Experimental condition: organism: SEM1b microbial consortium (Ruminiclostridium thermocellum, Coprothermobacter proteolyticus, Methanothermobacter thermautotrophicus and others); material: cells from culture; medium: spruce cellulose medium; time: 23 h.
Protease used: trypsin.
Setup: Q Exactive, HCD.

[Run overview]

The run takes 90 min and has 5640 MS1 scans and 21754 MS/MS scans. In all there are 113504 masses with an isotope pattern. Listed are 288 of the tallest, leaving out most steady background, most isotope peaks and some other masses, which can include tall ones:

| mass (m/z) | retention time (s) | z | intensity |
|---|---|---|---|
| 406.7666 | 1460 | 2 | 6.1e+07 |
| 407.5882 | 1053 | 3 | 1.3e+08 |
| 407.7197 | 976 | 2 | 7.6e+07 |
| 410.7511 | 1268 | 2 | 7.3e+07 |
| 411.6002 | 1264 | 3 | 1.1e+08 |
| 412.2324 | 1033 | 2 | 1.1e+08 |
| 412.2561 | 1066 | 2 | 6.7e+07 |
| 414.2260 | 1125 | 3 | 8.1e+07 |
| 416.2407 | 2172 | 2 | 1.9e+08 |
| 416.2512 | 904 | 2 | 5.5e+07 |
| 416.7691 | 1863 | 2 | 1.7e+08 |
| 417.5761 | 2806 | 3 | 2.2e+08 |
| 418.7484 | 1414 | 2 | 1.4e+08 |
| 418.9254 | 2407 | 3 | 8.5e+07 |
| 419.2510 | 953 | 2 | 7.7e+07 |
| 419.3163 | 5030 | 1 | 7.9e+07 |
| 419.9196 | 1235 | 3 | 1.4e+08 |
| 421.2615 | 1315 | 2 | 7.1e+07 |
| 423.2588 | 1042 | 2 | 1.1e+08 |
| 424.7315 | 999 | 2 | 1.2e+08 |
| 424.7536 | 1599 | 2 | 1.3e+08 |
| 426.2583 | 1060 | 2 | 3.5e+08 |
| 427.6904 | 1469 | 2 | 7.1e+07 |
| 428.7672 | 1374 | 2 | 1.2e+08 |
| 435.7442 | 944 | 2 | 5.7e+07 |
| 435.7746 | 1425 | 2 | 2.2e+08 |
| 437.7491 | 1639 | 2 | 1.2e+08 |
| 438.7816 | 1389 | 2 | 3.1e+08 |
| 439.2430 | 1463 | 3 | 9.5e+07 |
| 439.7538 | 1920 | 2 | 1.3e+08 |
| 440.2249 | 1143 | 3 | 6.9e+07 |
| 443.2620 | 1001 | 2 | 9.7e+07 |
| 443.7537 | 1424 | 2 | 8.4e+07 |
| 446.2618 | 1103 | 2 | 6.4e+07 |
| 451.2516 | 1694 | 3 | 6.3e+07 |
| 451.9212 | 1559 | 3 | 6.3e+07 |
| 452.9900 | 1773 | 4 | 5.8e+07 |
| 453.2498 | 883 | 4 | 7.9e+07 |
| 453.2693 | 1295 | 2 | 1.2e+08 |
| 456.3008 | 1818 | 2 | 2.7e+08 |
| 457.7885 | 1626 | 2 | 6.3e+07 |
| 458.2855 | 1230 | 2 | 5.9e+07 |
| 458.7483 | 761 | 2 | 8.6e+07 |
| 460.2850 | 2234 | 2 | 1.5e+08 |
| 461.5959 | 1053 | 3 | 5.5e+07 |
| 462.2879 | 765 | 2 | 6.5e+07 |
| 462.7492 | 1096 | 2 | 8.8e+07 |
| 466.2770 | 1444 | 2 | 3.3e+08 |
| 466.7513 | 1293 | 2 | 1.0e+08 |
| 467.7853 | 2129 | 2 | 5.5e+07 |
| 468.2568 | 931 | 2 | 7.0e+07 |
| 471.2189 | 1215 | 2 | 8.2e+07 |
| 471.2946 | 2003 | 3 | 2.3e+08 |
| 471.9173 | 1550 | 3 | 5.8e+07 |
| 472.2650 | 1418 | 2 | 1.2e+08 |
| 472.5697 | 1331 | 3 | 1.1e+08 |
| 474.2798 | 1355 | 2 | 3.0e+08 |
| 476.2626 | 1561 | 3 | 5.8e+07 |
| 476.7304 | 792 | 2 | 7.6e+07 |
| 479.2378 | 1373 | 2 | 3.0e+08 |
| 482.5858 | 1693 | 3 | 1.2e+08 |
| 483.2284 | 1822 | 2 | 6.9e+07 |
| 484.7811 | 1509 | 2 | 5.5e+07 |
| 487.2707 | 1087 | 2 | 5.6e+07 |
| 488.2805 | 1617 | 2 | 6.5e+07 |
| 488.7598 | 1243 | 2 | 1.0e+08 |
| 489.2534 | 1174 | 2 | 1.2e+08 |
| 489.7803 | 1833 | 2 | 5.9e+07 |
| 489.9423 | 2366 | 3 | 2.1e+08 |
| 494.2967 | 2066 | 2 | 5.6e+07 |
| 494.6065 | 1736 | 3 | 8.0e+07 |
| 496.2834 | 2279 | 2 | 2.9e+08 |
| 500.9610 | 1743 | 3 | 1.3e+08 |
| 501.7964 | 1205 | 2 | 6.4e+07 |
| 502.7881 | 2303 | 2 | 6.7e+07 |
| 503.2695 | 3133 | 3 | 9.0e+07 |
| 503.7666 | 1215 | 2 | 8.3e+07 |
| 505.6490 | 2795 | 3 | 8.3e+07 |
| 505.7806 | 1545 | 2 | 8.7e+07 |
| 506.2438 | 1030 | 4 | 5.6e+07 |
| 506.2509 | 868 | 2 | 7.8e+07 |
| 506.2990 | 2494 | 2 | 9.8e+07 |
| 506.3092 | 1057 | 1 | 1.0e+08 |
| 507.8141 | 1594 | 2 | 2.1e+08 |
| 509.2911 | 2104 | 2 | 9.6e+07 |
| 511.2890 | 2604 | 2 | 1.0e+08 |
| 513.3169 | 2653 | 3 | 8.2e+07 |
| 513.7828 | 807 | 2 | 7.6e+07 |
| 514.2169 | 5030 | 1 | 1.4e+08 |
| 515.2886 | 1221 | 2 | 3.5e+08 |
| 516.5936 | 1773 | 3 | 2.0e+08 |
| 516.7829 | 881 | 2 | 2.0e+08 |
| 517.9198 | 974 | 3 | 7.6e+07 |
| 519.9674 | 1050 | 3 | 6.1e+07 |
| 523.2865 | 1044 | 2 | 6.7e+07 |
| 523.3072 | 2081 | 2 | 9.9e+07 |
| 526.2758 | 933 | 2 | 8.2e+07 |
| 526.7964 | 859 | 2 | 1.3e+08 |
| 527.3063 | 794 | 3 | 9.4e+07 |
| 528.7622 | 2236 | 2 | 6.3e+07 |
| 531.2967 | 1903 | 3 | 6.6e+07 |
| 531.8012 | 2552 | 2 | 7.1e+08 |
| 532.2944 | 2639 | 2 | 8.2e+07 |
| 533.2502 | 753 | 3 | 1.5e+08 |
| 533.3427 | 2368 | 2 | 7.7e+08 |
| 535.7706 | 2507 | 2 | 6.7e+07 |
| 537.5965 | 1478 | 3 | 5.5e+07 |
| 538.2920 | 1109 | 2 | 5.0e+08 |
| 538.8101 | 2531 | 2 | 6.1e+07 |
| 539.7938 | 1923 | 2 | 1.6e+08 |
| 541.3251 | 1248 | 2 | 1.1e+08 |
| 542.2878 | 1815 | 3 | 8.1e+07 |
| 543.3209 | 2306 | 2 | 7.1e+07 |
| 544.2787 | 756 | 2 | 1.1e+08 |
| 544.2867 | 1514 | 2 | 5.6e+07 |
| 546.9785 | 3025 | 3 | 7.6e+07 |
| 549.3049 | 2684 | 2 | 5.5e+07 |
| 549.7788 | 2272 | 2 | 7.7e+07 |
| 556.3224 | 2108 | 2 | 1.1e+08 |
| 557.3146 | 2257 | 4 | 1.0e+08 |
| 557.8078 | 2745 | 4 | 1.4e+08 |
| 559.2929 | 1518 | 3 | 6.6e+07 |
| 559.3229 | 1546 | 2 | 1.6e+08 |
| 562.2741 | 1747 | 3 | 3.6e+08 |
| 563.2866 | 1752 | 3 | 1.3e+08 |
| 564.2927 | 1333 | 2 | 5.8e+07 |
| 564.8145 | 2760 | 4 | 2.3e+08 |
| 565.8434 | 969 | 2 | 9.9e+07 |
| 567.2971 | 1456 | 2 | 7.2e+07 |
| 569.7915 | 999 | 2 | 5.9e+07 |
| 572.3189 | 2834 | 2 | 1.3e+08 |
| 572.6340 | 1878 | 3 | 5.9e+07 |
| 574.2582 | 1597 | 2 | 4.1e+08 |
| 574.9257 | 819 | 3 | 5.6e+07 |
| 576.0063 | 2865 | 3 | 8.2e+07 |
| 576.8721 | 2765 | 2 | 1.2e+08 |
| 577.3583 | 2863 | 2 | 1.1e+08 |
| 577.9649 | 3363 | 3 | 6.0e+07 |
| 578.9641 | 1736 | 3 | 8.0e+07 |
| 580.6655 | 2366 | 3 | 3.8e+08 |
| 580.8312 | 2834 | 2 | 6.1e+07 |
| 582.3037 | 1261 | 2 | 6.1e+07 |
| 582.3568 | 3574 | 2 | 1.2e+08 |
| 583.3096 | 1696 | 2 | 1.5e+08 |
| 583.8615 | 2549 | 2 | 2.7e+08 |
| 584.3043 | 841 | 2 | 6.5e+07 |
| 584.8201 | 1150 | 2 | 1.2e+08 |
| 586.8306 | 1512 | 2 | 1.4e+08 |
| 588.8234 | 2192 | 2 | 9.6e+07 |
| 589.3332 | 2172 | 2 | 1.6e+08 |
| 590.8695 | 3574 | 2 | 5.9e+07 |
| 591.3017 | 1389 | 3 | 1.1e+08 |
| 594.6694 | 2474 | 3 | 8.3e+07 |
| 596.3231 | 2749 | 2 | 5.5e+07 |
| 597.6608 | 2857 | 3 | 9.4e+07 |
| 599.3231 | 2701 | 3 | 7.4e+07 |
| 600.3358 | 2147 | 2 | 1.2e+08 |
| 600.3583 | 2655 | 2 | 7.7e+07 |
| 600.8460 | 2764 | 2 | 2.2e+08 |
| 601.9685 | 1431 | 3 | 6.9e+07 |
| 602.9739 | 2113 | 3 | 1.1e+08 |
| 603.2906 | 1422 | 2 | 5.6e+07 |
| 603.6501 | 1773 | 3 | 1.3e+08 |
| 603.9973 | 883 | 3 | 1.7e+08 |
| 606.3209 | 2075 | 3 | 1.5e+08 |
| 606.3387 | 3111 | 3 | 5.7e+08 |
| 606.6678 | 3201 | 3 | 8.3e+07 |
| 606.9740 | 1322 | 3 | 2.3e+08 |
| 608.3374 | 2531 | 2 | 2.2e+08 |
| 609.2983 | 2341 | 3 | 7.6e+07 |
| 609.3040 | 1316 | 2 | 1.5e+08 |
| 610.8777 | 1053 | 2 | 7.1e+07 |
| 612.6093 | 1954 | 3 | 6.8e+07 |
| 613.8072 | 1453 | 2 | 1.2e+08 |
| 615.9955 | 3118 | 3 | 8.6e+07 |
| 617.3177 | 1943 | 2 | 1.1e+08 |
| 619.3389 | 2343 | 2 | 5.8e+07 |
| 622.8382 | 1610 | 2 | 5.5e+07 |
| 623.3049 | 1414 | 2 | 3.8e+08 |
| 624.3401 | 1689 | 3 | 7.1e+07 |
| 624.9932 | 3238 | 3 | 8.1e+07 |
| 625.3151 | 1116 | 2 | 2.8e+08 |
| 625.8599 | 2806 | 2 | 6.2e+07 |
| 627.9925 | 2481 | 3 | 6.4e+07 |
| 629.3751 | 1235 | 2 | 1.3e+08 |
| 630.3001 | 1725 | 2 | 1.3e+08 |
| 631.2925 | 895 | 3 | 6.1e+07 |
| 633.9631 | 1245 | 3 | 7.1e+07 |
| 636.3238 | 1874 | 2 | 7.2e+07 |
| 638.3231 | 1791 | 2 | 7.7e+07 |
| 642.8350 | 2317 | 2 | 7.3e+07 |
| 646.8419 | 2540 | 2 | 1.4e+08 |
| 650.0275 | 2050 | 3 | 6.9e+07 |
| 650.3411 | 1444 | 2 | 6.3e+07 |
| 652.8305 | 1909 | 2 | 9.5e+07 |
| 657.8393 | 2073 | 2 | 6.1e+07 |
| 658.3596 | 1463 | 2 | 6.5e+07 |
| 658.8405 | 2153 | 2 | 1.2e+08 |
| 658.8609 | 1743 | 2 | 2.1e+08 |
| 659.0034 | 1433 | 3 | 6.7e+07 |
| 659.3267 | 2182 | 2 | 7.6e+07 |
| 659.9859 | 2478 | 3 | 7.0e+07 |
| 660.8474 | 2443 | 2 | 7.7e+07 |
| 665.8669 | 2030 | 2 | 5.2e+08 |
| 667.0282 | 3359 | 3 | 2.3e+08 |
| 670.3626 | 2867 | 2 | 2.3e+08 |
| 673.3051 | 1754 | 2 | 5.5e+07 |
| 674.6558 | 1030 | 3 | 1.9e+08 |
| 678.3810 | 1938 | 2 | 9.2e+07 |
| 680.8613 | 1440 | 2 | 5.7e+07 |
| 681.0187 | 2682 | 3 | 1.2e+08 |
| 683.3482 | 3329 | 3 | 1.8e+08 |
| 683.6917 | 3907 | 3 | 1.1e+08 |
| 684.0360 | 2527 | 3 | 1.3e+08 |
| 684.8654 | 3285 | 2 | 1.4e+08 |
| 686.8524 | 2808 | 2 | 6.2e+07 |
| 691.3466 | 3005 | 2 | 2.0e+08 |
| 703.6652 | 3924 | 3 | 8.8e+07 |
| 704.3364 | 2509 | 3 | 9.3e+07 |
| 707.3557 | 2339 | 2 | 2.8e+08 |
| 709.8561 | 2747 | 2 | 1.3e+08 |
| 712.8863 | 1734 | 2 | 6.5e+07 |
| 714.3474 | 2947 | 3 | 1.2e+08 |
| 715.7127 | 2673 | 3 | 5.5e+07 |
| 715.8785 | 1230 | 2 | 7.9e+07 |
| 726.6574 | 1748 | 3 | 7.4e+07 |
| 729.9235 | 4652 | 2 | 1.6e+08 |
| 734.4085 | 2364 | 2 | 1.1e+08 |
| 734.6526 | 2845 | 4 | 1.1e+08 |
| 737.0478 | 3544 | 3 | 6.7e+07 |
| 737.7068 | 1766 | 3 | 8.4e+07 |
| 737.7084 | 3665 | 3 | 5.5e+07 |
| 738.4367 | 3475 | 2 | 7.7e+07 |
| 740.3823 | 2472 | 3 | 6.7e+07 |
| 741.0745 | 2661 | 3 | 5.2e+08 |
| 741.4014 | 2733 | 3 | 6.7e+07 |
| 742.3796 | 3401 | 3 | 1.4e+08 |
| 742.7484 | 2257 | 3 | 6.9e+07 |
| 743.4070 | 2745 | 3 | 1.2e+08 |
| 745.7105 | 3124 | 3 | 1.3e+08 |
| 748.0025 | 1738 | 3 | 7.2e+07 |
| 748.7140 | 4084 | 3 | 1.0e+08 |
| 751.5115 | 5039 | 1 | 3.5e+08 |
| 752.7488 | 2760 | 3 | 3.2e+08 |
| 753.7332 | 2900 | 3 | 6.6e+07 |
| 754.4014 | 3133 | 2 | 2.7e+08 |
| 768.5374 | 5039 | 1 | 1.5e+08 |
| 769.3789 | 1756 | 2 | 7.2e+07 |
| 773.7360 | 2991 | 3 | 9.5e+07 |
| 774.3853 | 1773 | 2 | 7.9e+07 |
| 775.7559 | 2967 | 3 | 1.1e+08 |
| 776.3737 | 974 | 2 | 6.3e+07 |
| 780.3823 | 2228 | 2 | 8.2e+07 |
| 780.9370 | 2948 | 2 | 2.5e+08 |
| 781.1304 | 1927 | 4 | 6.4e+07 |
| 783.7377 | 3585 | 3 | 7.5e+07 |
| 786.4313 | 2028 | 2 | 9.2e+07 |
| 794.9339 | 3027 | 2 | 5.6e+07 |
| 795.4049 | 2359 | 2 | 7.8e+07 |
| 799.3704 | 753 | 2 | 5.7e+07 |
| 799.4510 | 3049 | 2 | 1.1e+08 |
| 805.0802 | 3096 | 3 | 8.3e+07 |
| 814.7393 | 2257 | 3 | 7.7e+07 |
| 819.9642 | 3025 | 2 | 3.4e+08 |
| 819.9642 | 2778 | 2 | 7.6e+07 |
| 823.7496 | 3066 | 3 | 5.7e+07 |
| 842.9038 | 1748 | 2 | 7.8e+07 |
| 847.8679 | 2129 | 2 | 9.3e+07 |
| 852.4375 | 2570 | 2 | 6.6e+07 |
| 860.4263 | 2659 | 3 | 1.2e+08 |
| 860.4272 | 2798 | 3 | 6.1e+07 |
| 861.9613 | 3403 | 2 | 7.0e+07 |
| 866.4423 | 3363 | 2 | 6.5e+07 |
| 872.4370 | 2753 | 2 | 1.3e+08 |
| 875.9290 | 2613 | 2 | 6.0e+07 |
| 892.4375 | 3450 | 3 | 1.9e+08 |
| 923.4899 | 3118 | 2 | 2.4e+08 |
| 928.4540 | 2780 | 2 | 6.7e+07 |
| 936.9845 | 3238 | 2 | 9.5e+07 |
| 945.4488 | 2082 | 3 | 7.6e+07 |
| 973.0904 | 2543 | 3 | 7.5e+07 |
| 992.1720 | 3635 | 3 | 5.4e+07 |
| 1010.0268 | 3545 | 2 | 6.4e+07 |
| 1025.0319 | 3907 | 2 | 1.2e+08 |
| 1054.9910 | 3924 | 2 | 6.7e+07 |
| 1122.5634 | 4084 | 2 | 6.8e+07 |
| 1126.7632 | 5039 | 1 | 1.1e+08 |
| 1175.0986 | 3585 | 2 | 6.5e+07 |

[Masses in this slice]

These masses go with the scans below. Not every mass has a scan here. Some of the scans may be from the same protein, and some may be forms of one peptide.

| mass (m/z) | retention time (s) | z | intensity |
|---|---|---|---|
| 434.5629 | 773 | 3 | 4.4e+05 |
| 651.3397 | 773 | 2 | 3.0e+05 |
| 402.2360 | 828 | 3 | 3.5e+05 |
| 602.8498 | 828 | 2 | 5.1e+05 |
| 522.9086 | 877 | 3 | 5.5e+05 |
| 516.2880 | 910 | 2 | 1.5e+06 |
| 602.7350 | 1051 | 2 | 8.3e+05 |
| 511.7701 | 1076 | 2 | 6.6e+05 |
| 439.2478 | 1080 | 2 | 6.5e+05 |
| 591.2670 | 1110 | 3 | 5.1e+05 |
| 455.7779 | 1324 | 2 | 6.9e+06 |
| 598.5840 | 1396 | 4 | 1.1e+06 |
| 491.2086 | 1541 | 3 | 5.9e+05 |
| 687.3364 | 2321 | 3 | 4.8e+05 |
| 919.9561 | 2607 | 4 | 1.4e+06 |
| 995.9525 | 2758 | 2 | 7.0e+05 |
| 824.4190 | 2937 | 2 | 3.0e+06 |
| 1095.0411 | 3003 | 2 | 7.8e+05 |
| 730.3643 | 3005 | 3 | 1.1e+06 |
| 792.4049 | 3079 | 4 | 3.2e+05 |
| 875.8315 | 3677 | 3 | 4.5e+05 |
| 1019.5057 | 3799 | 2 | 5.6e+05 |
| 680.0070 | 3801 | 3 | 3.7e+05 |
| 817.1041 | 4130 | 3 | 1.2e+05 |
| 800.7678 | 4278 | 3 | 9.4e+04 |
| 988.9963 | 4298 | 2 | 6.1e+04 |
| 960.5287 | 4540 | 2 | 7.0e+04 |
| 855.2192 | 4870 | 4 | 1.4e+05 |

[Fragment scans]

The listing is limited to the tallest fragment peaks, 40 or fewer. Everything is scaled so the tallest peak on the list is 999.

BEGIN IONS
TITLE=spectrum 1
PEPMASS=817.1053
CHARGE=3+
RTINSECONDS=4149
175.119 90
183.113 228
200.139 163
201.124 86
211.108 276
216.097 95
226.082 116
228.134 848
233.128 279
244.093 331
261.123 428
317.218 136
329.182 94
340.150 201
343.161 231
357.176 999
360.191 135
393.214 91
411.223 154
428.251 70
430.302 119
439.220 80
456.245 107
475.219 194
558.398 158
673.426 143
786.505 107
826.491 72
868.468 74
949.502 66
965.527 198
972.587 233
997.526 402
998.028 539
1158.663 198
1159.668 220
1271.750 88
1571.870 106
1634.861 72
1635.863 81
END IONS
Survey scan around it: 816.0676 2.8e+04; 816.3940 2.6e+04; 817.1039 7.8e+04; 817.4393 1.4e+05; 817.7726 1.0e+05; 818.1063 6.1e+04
Proposed peptide: LNEVPYVDM[Oxidation]TLWWLDKLGIK
Reliability: 0.99
Protein: 3-phosphoshikimate 1-carboxyvinyltransferase (aroA, A3DK03, Acetivibrio thermocellus)
Peak labels:
200.139  a2
211.108  b2-NH3
216.097  int(NE-CO)
226.082  int(NE-H2O)
228.134  b2
233.128  int(PY-CO)
244.093  int(NE)
261.123  int(PY)
317.218  y3
329.182  a3
340.150  b3-NH3
343.161  int(NEV)
357.176  b3
360.191  int(VPY)
428.251  a4
430.302  y4
439.220  b4-NH3
456.245  b4
475.219  int(PYVD)
558.398  y5
673.426  y6
786.505  y7
965.527  y16-CH4SO++
972.587  y8
997.526  y16++
998.028  y16++ isotope
1158.663  y9
1159.668  y9 isotope
1271.750  y10
1634.861  y13
1635.863  y13 isotope

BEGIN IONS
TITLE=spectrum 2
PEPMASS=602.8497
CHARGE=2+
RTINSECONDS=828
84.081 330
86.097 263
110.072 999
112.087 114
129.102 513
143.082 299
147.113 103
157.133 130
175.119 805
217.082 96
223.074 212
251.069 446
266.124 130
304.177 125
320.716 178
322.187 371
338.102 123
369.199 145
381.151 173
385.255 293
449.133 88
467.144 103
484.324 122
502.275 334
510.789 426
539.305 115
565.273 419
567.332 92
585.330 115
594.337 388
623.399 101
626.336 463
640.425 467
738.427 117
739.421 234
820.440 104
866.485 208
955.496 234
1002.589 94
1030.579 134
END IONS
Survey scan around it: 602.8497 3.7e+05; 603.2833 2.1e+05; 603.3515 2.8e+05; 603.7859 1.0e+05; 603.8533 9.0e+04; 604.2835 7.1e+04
Proposed peptide: ALHQDVRPLR
Reliability: 0.99
Protein: Homoserine O-acetyltransferase (metAA, A3DGI7, Acetivibrio thermocellus)
Peak labels:
86.097  Imm-L/I
110.072  Imm-H
112.087  Imm-R-NH3
157.133  a2
175.119  y1
266.124  int(HQ)
304.177  b3-H2O
320.716  y5++
322.187  b3
381.151  int(HQD)
385.255  y3
502.275  y8-NH3++
510.789  y8++
565.273  b5
567.332  y9++
594.337  parent-NH3++
623.399  y5-NH3
640.425  y5
738.427  y6-NH3
820.440  b7
866.485  y7-NH3
1002.589  a9
1030.579  b9

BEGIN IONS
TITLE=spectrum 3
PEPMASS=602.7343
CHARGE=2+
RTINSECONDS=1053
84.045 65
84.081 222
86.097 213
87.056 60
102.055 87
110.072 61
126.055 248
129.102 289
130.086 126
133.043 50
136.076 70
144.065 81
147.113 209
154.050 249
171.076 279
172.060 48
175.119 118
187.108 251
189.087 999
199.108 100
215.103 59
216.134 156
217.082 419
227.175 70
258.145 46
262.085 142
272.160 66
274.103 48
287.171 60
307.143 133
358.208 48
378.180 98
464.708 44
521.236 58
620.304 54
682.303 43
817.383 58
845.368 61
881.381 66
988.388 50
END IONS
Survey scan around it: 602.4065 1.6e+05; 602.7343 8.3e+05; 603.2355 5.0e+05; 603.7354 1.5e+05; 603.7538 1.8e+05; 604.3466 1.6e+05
Proposed peptide: not identified

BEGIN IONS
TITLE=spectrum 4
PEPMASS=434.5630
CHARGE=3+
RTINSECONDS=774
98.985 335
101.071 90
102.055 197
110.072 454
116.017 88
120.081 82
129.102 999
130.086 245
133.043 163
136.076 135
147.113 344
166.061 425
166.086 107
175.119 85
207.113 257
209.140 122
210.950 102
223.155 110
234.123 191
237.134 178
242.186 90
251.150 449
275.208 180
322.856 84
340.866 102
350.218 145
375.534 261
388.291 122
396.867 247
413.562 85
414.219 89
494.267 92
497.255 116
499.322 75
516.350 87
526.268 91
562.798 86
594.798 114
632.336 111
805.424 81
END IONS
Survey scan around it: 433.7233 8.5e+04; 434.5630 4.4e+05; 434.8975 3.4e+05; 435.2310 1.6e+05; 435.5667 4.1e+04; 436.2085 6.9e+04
Proposed peptide: IHVM[Oxidation]C[Carbamidomethyl]EQLKK
Reliability: 0.99
Protein: 3-phosphoshikimate 1-carboxyvinyltransferase (aroA, A3DK03, Acetivibrio thermocellus)
Peak labels:
101.071  Imm-Q
102.055  Imm-E
110.072  Imm-H
129.102  y1-H2O
130.086  y1-NH3
133.043  Imm-C(cam)
147.113  y1
223.155  a2
251.150  b2
275.208  y2
350.218  b3
388.291  y3
396.867  y9+++
494.267  y8-CH4SO++
497.255  b4
499.322  y4-NH3
516.350  y4
526.268  y8++
562.798  y9-CH4SO++
594.798  y9++
805.424  y6

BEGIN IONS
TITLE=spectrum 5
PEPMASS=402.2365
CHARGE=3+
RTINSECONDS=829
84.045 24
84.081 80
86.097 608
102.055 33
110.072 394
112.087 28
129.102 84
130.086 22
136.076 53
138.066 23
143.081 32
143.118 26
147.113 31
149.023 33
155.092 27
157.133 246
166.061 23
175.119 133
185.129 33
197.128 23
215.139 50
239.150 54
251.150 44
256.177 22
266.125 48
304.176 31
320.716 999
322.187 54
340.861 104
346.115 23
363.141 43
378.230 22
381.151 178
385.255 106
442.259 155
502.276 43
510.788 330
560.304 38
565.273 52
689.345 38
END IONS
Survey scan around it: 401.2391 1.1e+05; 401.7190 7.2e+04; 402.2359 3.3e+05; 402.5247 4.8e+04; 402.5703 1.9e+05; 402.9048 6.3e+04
The same neutral mass as scan 2, at another charge and at about the same time. Recurring here: that scan's b3, b5, y1, y3, y5++ and y8++.
Proposed peptide: ALHQDVRPLR
Reliability: 0.99
Protein: Homoserine O-acetyltransferase (metAA, A3DGI7, Acetivibrio thermocellus)
Peak labels:
84.045  Imm-Q-NH3
86.097  Imm-L/I
110.072  Imm-H
112.087  Imm-R-NH3
157.133  a2
175.119  y1
185.129  b2
251.150  int(LH)
256.177  int(VR)
266.125  int(HQ)
304.176  b3-H2O
320.716  y5++
322.187  b3
340.861  y8+++
378.230  y6++
381.151  int(HQD)
385.255  y3
442.259  y7++
502.276  y8-NH3++
510.788  y8++
565.273  b5

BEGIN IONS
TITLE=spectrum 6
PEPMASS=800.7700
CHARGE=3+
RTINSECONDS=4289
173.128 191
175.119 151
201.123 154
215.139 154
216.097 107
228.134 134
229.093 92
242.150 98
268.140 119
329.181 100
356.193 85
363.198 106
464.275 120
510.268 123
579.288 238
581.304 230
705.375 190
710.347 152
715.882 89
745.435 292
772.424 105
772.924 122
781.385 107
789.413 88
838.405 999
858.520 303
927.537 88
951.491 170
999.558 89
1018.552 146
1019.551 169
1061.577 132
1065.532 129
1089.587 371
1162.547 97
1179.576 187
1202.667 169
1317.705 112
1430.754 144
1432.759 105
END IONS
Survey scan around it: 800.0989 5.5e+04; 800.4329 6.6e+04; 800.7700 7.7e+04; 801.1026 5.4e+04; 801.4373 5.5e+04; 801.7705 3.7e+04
Proposed peptide: QRPLGPLLC[Carbamidomethyl]AINNLGAEAFSTR with an M+2 precursor
Reliability: 0.85
Alternatives: other (0.15)
Protein: 3-phosphoshikimate 1-carboxyvinyltransferase (aroA, A3DK03, Acetivibrio thermocellus)
Peak labels:
175.119  y1
228.134  int(IN)
229.093  int(NN)
242.150  int(LGA)
268.140  b2-NH3
356.193  int(NLGA)
363.198  y3
510.268  y4
581.304  y5
705.375  y20+++
710.347  y6
715.882  b13-NH3++
745.435  b7-NH3
772.424  b14-NH3++
772.924  b14-NH3++ isotope
781.385  y7
838.405  y8
858.520  b8-NH3
951.491  y9
1065.532  y10
1089.587  b10-NH3
1162.547  y11-NH3
1179.576  y11
1202.667  b11-NH3
1430.754  b13-NH3

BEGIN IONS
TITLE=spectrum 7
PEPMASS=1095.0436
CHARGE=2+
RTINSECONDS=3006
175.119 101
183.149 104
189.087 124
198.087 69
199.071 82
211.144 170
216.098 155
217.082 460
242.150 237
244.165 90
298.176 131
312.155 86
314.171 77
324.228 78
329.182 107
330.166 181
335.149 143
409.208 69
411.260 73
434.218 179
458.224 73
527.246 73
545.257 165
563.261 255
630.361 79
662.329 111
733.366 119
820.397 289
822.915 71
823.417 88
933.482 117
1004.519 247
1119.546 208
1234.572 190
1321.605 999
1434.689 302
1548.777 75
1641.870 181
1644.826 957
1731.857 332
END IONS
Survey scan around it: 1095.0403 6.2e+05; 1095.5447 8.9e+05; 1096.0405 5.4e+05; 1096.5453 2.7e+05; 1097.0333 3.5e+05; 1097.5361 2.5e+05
Proposed peptide: SEIQSPLISDDALSAVEVC[Carbamidomethyl]R
Reliability: 0.99
Protein: 3-phosphoshikimate 1-carboxyvinyltransferase (aroA, A3DK03, Acetivibrio thermocellus)
Peak labels:
175.119  y1
183.149  int(PL-CO)
189.087  a2
198.087  int(QS-H2O)
199.071  b2-H2O
211.144  int(PL)
216.098  int(QS)
217.082  b2
242.150  int(IQ)
298.176  int(SPL)
312.155  b3-H2O
324.228  int(PLI)
329.182  int(IQS)
330.166  b3
335.149  y2
411.260  int(SPLI)
434.218  y3
458.224  b4
527.246  b5-H2O
545.257  b5
563.261  y4
662.329  y5
733.366  y6
820.397  y7
822.915  y15++
823.417  y15++ isotope
933.482  y8
1004.519  y9
1119.546  y10
1234.572  y11
1321.605  y12
1434.689  y13
1644.826  y15
1731.857  y16

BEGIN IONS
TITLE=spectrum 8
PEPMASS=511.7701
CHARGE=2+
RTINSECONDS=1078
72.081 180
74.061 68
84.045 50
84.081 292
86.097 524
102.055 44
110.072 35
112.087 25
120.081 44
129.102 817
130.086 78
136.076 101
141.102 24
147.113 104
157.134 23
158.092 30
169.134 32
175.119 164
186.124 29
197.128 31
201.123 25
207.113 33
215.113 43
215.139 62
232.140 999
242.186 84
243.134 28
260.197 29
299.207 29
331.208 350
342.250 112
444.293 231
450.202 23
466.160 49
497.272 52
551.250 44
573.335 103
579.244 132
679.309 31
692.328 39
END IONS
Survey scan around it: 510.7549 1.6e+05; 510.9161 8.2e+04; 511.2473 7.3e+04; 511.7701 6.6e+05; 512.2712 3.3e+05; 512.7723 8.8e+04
Proposed peptide: IKGC[Trioxidation]ELVGR
Reliability: 0.90
Protein: 3-phosphoshikimate 1-carboxyvinyltransferase (aroA, A3DK03, Acetivibrio thermocellus)
Peak labels:
72.081  Imm-V
84.045  Imm-E-H2O
84.081  Imm-K-NH3
86.097  Imm-L/I
102.055  Imm-E
112.087  Imm-R-NH3
158.092  y1-NH3
175.119  y1
186.124  int(KG)
215.113  y2-NH3
215.139  int(EL-CO)
232.140  y2
242.186  b2
243.134  int(EL)
299.207  b3
331.208  y3
444.293  y4
450.202  b4
466.160  int(KGC[Trioxidation]E)
551.250  a5
573.335  y5
579.244  b5
692.328  b6

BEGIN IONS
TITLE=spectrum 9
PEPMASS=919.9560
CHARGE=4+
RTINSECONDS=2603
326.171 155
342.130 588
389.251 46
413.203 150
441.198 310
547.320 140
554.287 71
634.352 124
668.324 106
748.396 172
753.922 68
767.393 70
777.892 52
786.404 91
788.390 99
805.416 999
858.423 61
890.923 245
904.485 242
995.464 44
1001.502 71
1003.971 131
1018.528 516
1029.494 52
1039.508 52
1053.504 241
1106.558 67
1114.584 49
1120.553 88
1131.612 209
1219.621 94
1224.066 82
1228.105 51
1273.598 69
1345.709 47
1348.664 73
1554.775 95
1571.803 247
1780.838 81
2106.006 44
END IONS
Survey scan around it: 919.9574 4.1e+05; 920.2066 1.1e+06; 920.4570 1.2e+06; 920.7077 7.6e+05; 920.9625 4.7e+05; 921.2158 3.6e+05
Proposed peptide: IEKEDDKYVVEGFGGNPEVPEDVINVGNSGTTLR
Reliability: 0.99
Protein: 3-phosphoshikimate 1-carboxyvinyltransferase (aroA, A3DK03, Acetivibrio thermocellus)
Peak labels:
326.171  int(PEV)
342.130  int(PED)
389.251  y3
441.198  int(VPED)
547.320  y5
634.352  y6
668.324  int(PEDVIN)
748.396  y7
777.892  y15-NH3++
786.404  y15++
788.390  y8-NH3
805.416  y8
858.423  b7
890.923  b16++
904.485  y9
995.464  b18-NH3++
1001.502  y10-NH3
1003.971  b18++
1018.528  y10
1053.504  b19++
1114.584  y11-NH3
1120.553  b9
1131.612  y11
1219.621  b10
1224.066  b22++
1273.598  b23++
1345.709  y13
1348.664  b11
1554.775  y15-NH3
1571.803  y15
1780.838  b16
2106.006  b19

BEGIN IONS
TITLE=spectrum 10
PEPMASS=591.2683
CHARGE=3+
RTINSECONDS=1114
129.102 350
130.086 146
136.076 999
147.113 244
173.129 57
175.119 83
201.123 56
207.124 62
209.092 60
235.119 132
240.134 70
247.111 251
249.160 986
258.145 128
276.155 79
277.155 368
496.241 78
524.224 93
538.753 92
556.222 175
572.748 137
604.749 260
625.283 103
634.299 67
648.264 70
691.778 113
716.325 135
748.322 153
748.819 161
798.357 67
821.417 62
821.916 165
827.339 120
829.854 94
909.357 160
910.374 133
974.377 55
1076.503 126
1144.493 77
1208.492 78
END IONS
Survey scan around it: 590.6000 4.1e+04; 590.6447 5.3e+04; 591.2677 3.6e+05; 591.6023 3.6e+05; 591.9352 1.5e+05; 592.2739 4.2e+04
Proposed peptide: IYLSSPHM[Oxidation]SDEGYEK
Reliability: 0.99
Protein: Glutamine--scyllo-inositol transaminase (Cthe_2345, A3DHW8, Acetivibrio thermocellus)
Peak labels:
129.102  y1-H2O
130.086  y1-NH3
136.076  Imm-Y
147.113  y1
173.129  int(LS-CO)
201.123  int(LS)
207.124  int(PH-CO)
235.119  int(PH)
249.160  a2
258.145  y2-H2O
276.155  y2
277.155  b2
496.241  y4
524.224  y9-CH4SO++
556.222  y9++
572.748  y10-CH4SO++
604.749  y10++
625.283  y5
648.264  y11++
691.778  y12++
716.325  y13-CH4SO++
748.322  y13++
748.819  b13++
827.339  y7
829.854  y14++
910.374  y8-CH4SO
974.377  y8
1144.493  y10-CH4SO
1208.492  y10

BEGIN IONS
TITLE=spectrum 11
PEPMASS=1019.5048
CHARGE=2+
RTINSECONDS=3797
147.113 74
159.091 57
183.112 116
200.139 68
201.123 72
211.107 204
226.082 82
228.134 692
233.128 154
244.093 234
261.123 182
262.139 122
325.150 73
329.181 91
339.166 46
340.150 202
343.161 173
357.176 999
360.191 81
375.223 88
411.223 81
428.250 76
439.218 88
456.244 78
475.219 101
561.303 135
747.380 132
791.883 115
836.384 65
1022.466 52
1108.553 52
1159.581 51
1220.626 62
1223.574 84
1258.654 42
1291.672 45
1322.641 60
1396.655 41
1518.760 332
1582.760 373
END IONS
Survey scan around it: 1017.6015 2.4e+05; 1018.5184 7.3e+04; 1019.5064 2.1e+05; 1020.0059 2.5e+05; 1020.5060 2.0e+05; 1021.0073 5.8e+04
Relative to scan 1, this peptide measures about 411.30 Da lighter. Recurring here: scan 1's b2, b3 and b4. Moved by the same mass, divided by the ion's charge: that scan's y9 to 747.380 (y5 here), y13 to 1223.574 (y9 here), y16++ to 791.883 (y12++ here).
Proposed peptide: LNEVPYVDM[Oxidation]TLWWLDK
Reliability: 0.99
Protein: 3-phosphoshikimate 1-carboxyvinyltransferase (aroA, A3DK03, Acetivibrio thermocellus)
Peak labels:
147.113  y1
159.091  Imm-W
200.139  a2
211.107  b2-NH3
226.082  int(NE-H2O)
228.134  b2
233.128  int(PY-CO)
244.093  int(NE)
261.123  int(PY)
262.139  y2
325.150  int(NEV-H2O)
329.181  a3
339.166  b3-H2O
340.150  b3-NH3
343.161  int(NEV)
357.176  b3
360.191  int(VPY)
375.223  y3
428.250  a4
439.218  b4-NH3
456.244  b4
475.219  int(PYVD)
561.303  y4
747.380  y5
791.883  y12++
1108.553  y8
1159.581  y9-CH4SO
1223.574  y9
1322.641  y10
1518.760  y12-CH4SO
1582.760  y12

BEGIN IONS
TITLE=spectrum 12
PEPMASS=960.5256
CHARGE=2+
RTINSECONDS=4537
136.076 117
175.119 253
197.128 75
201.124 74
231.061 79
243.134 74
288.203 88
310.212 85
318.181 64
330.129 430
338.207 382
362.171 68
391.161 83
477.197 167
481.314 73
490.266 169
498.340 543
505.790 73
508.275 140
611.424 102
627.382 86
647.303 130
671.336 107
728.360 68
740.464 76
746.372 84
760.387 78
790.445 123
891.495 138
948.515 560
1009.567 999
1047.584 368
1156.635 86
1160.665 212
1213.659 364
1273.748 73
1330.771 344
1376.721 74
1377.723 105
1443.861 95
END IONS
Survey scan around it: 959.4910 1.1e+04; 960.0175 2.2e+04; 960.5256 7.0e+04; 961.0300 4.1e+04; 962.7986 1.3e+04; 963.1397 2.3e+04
Proposed peptide: unassigned

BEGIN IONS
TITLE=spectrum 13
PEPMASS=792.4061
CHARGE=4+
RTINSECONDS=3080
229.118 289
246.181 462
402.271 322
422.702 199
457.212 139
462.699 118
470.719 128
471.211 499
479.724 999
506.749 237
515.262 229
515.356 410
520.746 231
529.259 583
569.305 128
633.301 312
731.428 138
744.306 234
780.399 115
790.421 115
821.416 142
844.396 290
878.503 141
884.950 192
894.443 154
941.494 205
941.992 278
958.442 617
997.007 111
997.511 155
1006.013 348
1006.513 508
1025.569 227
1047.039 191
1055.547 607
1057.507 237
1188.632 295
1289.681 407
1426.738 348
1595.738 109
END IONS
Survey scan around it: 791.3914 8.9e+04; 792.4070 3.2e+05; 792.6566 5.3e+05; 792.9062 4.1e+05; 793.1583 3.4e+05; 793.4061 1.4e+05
Proposed peptide: TVM[Oxidation]RD[Methyl]PNNVVEIDNLHTYFFTDIGVVK
Reliability: 0.60
Alternatives: TVM[Oxidation]R[Methyl]DPNNVVEIDNLHTYFFTDIGVVK (0.30)
The fragments leave the site open.
Protein: Oligopeptide transport ATP-binding protein AppD (appD1, L7VMA5, Thermoclostridium stercorarium)
Peak labels for the leading candidate:
229.118  int(VE)
246.181  y2
402.271  y4
422.702  b7++
470.719  b8-H2O++
471.211  b8-NH3++
479.724  b8++
515.262  int(LHTY)
515.356  y5
520.746  b9-NH3++
529.259  b9++
569.305  b5-CH4SO
633.301  b5
731.428  y7
780.399  b7-CH4SO
844.396  b7
878.503  y8
884.950  y15++
894.443  b8-CH4SO
941.494  y16++
941.992  y16++ isotope
958.442  b8
997.007  y17-H2O++
997.511  y17-H2O++ isotope
1006.013  y17++
1006.513  y17++ isotope
1025.569  y9
1047.039  y18-NH3++
1055.547  y18++
1057.507  b9
1188.632  y10
1289.681  y11
1426.738  y12

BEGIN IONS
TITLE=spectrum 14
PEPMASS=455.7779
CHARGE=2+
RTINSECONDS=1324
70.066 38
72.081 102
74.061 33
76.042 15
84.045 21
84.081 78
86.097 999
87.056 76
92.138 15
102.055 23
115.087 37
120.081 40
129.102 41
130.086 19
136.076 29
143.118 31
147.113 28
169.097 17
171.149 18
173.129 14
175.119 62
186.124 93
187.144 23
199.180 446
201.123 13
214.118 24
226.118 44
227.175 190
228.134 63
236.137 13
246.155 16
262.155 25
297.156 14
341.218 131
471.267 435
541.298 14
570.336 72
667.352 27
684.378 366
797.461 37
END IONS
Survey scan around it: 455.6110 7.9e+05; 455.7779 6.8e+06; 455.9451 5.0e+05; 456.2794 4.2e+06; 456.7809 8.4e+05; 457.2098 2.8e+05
Proposed peptide: LLNVPQAR
Reliability: 0.99
Protein: 3-phosphoshikimate 1-carboxyvinyltransferase (aroA, A3DK03, Acetivibrio thermocellus)
Peak labels:
70.066  Imm-P
72.081  Imm-V
84.045  Imm-Q-NH3
86.097  Imm-L/I
87.056  Imm-N
175.119  y1
186.124  int(NV-CO)
199.180  a2
214.118  int(NV)
226.118  int(PQ)
227.175  b2
228.134  int(LN)
236.137  y4++
246.155  y2
297.156  int(PQA)
341.218  b3
471.267  y4
570.336  y5
667.352  y6-NH3
684.378  y6
797.461  y7

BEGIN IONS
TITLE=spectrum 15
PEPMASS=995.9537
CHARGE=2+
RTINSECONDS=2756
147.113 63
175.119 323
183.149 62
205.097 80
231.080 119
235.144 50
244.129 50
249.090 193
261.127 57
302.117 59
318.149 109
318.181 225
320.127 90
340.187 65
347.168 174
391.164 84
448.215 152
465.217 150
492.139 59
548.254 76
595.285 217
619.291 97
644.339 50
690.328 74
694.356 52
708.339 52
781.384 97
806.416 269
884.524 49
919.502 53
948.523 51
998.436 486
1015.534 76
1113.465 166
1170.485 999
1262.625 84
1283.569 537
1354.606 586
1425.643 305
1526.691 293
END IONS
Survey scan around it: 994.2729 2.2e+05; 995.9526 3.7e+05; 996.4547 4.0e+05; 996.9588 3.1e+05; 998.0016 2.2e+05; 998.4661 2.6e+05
Proposed peptide: FGIM[Oxidation]TAALGDGC[Carbamidomethyl]SVFTGDR
Reliability: 0.99
Protein: 3-phosphoshikimate 1-carboxyvinyltransferase (aroA, A3DK03, Acetivibrio thermocellus)
Peak labels:
175.119  y1
205.097  b2
231.080  int(M[Oxidation]T-H2O)
244.129  int(TAA)
249.090  int(M[Oxidation]T)
261.127  int(IM[Oxidation])
302.117  int(M[Oxidation]TA-H2O)
318.149  int(GIM[Oxidation])
318.181  b3
320.127  int(M[Oxidation]TA)
347.168  y3
391.164  int(M[Oxidation]TAA)
448.215  y4
465.217  b4
548.254  b5-H2O
595.285  y5
619.291  b6-H2O
644.339  b7-CH4SO
690.328  b7-H2O
694.356  y6
708.339  b7
781.384  y7
998.436  y9
1113.465  y10
1170.485  y11
1283.569  y12
1354.606  y13
1425.643  y14
1526.691  y15

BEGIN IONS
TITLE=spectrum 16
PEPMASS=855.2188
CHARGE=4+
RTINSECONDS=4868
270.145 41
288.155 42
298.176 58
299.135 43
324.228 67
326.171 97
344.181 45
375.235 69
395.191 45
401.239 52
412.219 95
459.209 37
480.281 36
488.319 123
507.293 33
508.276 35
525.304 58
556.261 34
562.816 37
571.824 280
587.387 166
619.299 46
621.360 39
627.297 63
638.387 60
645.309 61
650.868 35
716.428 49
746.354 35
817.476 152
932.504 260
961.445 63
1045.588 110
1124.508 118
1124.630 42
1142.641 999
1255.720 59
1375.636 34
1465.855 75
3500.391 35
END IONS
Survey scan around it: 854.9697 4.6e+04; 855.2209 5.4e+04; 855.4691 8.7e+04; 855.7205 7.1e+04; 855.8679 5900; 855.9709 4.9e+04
Proposed peptide: TEIDSVTSQYLSSILINSPLIPLDTEVIVTR with an M+1 precursor
Reliability: 0.95
Protein: 3-phosphoshikimate 1-carboxyvinyltransferase (aroA, A3DK03, Acetivibrio thermocellus)
Peak labels:
270.145  int(SVT-H2O)
288.155  int(SVT)
298.176  int(SPL)
299.135  int(NSP)
324.228  int(PLI)
326.171  b3-H2O
344.181  b3
375.235  y3
401.239  int(LSSI)
412.219  int(INSP)
459.209  b4
488.319  y4
556.261  int(PLDTE)
562.816  y10-H2O++
571.824  y10++
587.387  y5
627.297  b6-H2O
645.309  b6
716.428  y6
746.354  b7
817.476  y7
932.504  y8
961.445  b9
1045.588  y9
1124.508  b10
1124.630  y10-H2O
1142.641  y10
1255.720  y11
1465.855  y13

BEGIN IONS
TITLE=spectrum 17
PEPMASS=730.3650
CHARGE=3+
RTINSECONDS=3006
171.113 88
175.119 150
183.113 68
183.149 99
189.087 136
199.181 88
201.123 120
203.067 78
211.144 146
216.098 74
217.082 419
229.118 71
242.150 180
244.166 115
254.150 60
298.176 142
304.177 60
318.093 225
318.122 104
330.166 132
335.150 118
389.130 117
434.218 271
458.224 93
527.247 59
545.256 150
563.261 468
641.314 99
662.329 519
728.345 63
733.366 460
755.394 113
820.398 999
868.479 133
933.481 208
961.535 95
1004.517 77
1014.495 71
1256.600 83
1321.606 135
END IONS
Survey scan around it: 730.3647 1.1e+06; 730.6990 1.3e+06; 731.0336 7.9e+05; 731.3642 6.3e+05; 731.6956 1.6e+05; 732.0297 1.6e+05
Same neutral mass as scan 7, in a different charge state and at about the same time. The peaks in common include that scan's y3, y4, y5, y6, y7, y8, y9 and y12.
Proposed peptide: SEIQSPLISDDALSAVEVC[Carbamidomethyl]R
Reliability: 0.99
Protein: 3-phosphoshikimate 1-carboxyvinyltransferase (aroA, A3DK03, Acetivibrio thermocellus)
Peak labels:
171.113  int(AV)
175.119  y1
183.113  int(IS-H2O)
183.149  int(PL-CO)
189.087  a2
201.123  int(IS)
203.067  int(SD)
211.144  int(PL)
216.098  int(QS)
217.082  b2
229.118  int(VE)
242.150  int(IQ)
298.176  int(SPL)
318.093  int(SDD)
318.122  y2-NH3
330.166  b3
335.150  y2
389.130  int(SDDA)
434.218  y3
458.224  b4
527.247  b5-H2O
545.256  b5
563.261  y4
641.314  int(PLISDD)
662.329  y5
733.366  y6
755.394  b7
820.398  y7
868.479  b8
933.481  y8
1004.517  y9
1256.600  b12
1321.606  y12

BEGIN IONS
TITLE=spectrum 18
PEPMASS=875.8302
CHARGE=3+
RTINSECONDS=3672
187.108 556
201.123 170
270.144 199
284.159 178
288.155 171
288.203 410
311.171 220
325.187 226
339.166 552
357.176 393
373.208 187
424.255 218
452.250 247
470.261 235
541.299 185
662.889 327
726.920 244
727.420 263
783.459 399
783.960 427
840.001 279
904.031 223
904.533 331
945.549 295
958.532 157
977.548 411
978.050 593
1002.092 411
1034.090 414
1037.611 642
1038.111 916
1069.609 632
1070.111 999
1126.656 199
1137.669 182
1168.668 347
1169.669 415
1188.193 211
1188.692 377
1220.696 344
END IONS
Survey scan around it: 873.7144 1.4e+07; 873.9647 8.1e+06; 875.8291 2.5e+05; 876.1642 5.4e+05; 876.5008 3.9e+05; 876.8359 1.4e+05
Proposed peptide: SVTSLAIM[Oxidation]QLLQRPLGQIVSGEIR
Reliability: 0.99
Protein: Oligopeptide transport ATP-binding protein AppD (appD1, L7VMA5, Thermoclostridium stercorarium)
Peak labels:
187.108  b2
201.123  int(VT)
270.144  b3-H2O
288.155  b3
288.203  y2
357.176  b4-H2O
373.208  int(TSLA)
470.261  b5-H2O
541.299  b6-H2O
662.889  y12++
726.920  y13++
727.420  y13++ isotope
783.459  y14++
783.960  y14++ isotope
840.001  y15++
904.031  y16++
904.533  y16++ isotope
945.549  y17-CH4SO++
958.532  y9
977.548  y17++
978.050  y17++ isotope
1002.092  y18-CH4SO++
1034.090  y18++
1037.611  y19-CH4SO++
1038.111  y19-CH4SO++ isotope
1069.609  y19++
1070.111  y19++ isotope
1137.669  y21-CH4SO++
1168.668  y11
1169.669  y21++

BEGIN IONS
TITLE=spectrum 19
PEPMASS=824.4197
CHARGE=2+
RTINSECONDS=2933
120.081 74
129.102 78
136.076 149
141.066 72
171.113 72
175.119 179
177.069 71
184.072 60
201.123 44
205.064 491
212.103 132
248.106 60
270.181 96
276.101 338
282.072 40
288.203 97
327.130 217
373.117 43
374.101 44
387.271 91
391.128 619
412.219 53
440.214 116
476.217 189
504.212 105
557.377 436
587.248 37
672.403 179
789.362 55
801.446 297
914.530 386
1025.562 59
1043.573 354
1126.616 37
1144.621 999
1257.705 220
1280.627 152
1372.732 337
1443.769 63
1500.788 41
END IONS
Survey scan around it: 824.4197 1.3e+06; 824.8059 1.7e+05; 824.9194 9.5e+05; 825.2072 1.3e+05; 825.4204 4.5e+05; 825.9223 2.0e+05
Proposed peptide: M[Oxidation]GADITELEDGLVIR
Reliability: 0.99
Protein: 3-phosphoshikimate 1-carboxyvinyltransferase (aroA, A3DK03, Acetivibrio thermocellus)
Peak labels:
141.066  b2-CH4SO
171.113  int(GL)
175.119  y1
177.069  a2
205.064  b2
212.103  b3-CH4SO
248.106  a3
270.181  int(GLV)
276.101  b3
288.203  y2
327.130  b4-CH4SO
373.117  b4-H2O
387.271  y3
391.128  b4
440.214  b5-CH4SO
476.217  a5
504.212  b5
557.377  y5
587.248  b6-H2O
672.403  y6
801.446  y7
914.530  y8
1025.562  y9-H2O
1043.573  y9
1126.616  y10-H2O
1144.621  y10
1257.705  y11
1372.732  y12
1443.769  y13
1500.788  y14

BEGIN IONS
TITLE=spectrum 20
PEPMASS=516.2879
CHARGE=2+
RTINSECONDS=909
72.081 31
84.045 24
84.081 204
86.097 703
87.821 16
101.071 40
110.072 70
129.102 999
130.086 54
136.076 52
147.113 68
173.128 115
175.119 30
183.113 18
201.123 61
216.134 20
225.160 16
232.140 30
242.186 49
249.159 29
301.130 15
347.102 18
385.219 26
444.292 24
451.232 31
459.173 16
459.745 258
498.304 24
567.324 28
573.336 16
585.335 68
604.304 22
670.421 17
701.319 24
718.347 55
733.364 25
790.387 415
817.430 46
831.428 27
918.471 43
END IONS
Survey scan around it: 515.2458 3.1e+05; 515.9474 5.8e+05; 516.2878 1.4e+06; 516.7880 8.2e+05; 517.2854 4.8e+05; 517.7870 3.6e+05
Relative to scan 8, this peptide measures about 9.04 Da heavier. Shared peaks include scan 8's b2, y1, y2, y4 and y5.
Proposed peptide: IKGC[Carbamidomethyl]ELVGR
Reliability: 0.99
Protein: 3-phosphoshikimate 1-carboxyvinyltransferase (aroA, A3DK03, Acetivibrio thermocellus)
Peak labels:
72.081  Imm-V
84.045  Imm-E-H2O
84.081  Imm-K-NH3
86.097  Imm-L/I
175.119  y1
225.160  b2-NH3
232.140  y2
242.186  b2
347.102  int(GC[Carbamidomethyl]E)
444.292  y4
451.232  y8-NH3++
459.745  y8++
573.336  y5
733.364  y6
790.387  y7

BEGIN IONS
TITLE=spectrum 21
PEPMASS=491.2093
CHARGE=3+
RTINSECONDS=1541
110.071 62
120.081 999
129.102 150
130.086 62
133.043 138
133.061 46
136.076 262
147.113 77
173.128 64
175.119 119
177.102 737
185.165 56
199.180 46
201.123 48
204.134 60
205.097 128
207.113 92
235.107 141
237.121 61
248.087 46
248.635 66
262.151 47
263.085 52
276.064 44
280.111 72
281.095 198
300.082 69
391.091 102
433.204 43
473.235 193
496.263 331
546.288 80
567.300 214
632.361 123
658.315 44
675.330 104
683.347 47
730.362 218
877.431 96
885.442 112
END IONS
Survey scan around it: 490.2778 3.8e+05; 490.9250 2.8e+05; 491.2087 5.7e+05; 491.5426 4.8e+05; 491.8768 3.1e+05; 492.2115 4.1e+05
Proposed peptide: GFDDC[Carbamidomethyl]FYAPHSR
Reliability: 0.99
Protein: Homoserine O-acetyltransferase (metAA, A3DGI7, Acetivibrio thermocellus)
Peak labels:
110.071  Imm-H
120.081  Imm-F
133.043  Imm-C(cam)
136.076  Imm-Y
175.119  y1
177.102  a2
205.097  b2
207.113  int(YA-CO)
235.107  int(YA)
248.635  y4++
262.151  y2
276.064  int(DC[Carbamidomethyl])
391.091  int(DDC[Carbamidomethyl])
496.263  y4
567.300  y5
730.362  y6
877.431  y7

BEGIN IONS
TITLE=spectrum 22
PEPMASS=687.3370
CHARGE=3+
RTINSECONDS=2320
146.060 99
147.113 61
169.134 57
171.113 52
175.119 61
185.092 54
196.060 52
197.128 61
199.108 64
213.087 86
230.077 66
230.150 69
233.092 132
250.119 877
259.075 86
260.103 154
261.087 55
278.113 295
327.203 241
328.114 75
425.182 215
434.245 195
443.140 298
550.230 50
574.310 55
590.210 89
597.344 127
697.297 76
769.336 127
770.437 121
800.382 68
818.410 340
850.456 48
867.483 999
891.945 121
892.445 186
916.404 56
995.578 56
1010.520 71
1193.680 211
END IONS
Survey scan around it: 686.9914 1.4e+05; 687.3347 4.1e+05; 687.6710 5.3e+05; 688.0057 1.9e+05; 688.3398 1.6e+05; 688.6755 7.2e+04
Proposed peptide: NYFPDDDPTKPPVVNWR
Reliability: 0.99
Protein: Homoserine O-acetyltransferase (metAA, A3DGI7, Acetivibrio thermocellus)
Peak labels:
169.134  int(PV-CO)
171.113  int(PT-CO)
175.119  y1
185.092  int(PD-CO)
197.128  int(PV)
199.108  int(PT)
213.087  int(PD)
230.150  int(TK)
250.119  a2
260.103  b2-H2O
261.087  b2-NH3
278.113  b2
327.203  int(PTK)
328.114  int(PDD)
425.182  b3
434.245  y7++
443.140  int(PDDD)
574.310  y4
597.344  y10++
770.437  y6
818.410  y14++
850.456  y7-NH3
867.483  y7
891.945  y15++
892.445  y15++ isotope
995.578  y8
1193.680  y10

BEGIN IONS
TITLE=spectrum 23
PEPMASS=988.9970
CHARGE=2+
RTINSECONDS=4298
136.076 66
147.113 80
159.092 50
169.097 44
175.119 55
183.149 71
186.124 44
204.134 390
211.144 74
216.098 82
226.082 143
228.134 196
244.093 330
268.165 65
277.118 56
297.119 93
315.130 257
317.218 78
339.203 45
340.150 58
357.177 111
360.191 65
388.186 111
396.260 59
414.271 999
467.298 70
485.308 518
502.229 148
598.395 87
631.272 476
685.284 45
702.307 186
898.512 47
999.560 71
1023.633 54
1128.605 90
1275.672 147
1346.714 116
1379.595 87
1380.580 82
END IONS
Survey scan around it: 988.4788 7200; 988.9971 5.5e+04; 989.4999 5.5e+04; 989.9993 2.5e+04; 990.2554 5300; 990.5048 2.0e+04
Proposed peptide: [Gln->pyro-Glu]-QYINEAFETNWIAPLGK
Reliability: 0.99
Protein: Glutamine--scyllo-inositol transaminase (Cthe_2345, A3DHW8, Acetivibrio thermocellus)
Peak labels:
136.076  Imm-Y
147.113  y1
159.092  Imm-W
169.097  int(AP)
183.149  int(PL-CO)
186.124  y2-H2O
204.134  y2
211.144  int(PL)
216.098  int(TN)
226.082  int(NE-H2O)
228.134  int(IN)
244.093  int(NE)
268.165  int(PLG)
277.118  int(FE)
297.119  int(NEA-H2O)
315.130  int(NEA)
317.218  y3
339.203  int(APLG)
357.177  int(INE)
360.191  a3
388.186  b3
396.260  y4-H2O
414.271  y4
485.308  y5
502.229  b4
598.395  y6
631.272  b5
685.284  b6-NH3
702.307  b6
898.512  y8
999.560  y9
1128.605  y10
1275.672  y11
1346.714  y12
1379.595  b11

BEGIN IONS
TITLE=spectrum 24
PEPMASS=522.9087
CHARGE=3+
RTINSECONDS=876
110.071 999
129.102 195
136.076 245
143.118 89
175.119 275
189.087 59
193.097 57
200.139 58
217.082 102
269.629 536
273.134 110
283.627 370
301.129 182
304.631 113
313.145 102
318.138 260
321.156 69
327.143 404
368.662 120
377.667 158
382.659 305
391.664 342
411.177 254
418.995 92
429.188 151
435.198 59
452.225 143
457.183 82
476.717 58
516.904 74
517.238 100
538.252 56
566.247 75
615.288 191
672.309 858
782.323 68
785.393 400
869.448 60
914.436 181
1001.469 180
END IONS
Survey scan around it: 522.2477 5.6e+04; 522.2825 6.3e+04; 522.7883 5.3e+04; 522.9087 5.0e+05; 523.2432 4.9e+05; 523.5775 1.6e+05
Proposed peptide: HYQHSELGYNYR
Reliability: 0.99
Protein: Glutamine--scyllo-inositol transaminase (Cthe_2345, A3DHW8, Acetivibrio thermocellus)
Peak labels:
110.071  Imm-H
136.076  Imm-Y
175.119  y1
189.087  int(SE-CO)
217.082  int(SE)
273.134  a2
283.627  b4++
301.129  b2
318.138  b5-H2O++
321.156  y2-NH3
327.143  b5++
382.659  b6-H2O++
391.664  b6++
411.177  b3-H2O
429.188  b3
435.198  y3-NH3
452.225  y3
476.717  b8++
516.904  parent-H2O+++
517.238  parent-H2O+++ isotope
538.252  a4
566.247  b4
615.288  y4
672.309  y5
782.323  b6
785.393  y6
914.436  y7
1001.469  y8

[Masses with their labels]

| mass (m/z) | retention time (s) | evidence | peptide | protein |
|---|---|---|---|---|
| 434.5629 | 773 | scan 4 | IHVM[Oxidation]C[Carbamidomethyl]EQLKK | aroA |
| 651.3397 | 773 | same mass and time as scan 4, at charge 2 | IHVM[Oxidation]C[Carbamidomethyl]EQLKK | aroA |
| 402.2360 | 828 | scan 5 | ALHQDVRPLR | metAA |
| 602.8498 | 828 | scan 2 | ALHQDVRPLR | metAA |
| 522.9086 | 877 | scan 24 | HYQHSELGYNYR | Glutamine--scyllo-inositol transaminase (A3DHW8) |
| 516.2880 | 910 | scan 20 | IKGC[Carbamidomethyl]ELVGR | aroA |
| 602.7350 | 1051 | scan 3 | unassigned | - |
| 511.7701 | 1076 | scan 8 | IKGC[Trioxidation]ELVGR | aroA |
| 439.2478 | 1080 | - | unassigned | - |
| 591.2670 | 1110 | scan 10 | IYLSSPHM[Oxidation]SDEGYEK | Glutamine--scyllo-inositol transaminase (A3DHW8) |
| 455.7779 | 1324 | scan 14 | LLNVPQAR | aroA |
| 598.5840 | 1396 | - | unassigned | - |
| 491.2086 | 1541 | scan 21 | GFDDC[Carbamidomethyl]FYAPHSR | metAA |
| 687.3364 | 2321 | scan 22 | NYFPDDDPTKPPVVNWR | metAA |
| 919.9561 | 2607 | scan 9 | IEKEDDKYVVEGFGGNPEVPEDVINVGNSGTTLR | aroA |
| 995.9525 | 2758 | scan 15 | FGIM[Oxidation]TAALGDGC[Carbamidomethyl]SVFTGDR | aroA |
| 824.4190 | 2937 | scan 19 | M[Oxidation]GADITELEDGLVIR | aroA |
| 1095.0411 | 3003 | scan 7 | SEIQSPLISDDALSAVEVC[Carbamidomethyl]R | aroA |
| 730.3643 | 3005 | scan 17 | SEIQSPLISDDALSAVEVC[Carbamidomethyl]R | aroA |
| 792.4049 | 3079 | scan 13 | TVM[Oxidation]RD[Methyl]PNNVVEIDNLHTYFFTDIGVVK (site uncertain) | appD1 |
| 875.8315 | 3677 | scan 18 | SVTSLAIM[Oxidation]QLLQRPLGQIVSGEIR | appD1 |
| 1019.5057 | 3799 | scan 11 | LNEVPYVDM[Oxidation]TLWWLDK | aroA |
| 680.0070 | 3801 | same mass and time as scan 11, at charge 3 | LNEVPYVDM[Oxidation]TLWWLDK | aroA |
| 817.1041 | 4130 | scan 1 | LNEVPYVDM[Oxidation]TLWWLDKLGIK | aroA |
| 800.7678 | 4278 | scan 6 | QRPLGPLLC[Carbamidomethyl]AINNLGAEAFSTR with an M+2 precursor | aroA |
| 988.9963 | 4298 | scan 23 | [Gln->pyro-Glu]-QYINEAFETNWIAPLGK | Glutamine--scyllo-inositol transaminase (A3DHW8) |
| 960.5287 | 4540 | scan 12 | unassigned | - |
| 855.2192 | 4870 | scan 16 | TEIDSVTSQYLSSILINSPLIPLDTEVIVTR with an M+1 precursor | aroA |

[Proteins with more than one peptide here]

- Scans 1, 4, 6, 7, 8, 9, 11, 14, 15, 16, 17, 19 and 20: 11 peptides of 3-phosphoshikimate 1-carboxyvinyltransferase (aroA, A3DK03, Acetivibrio thermocellus). These scans cover residues 37-56, 62-114, 118-139, 157-207, 288-296, 323-330 and 337-361 of its 423 residues.
- Scans 2, 5, 21 and 22: 3 peptides of Homoserine O-acetyltransferase (metAA, A3DGI7, Acetivibrio thermocellus). These scans cover residues 28-37, 182-193 and 262-278 of its 305 residues.
- Scans 10, 23 and 24: 3 peptides of Glutamine--scyllo-inositol transaminase (Cthe_2345, A3DHW8, Acetivibrio thermocellus). These scans cover residues 17-48 and 234-245 of its 382 residues.
- Scans 13 and 18: 2 peptides of Oligopeptide transport ATP-binding protein AppD (appD1, L7VMA5, Thermoclostridium stercorarium). These scans cover residues 64-90 and 116-139 of its 400 residues.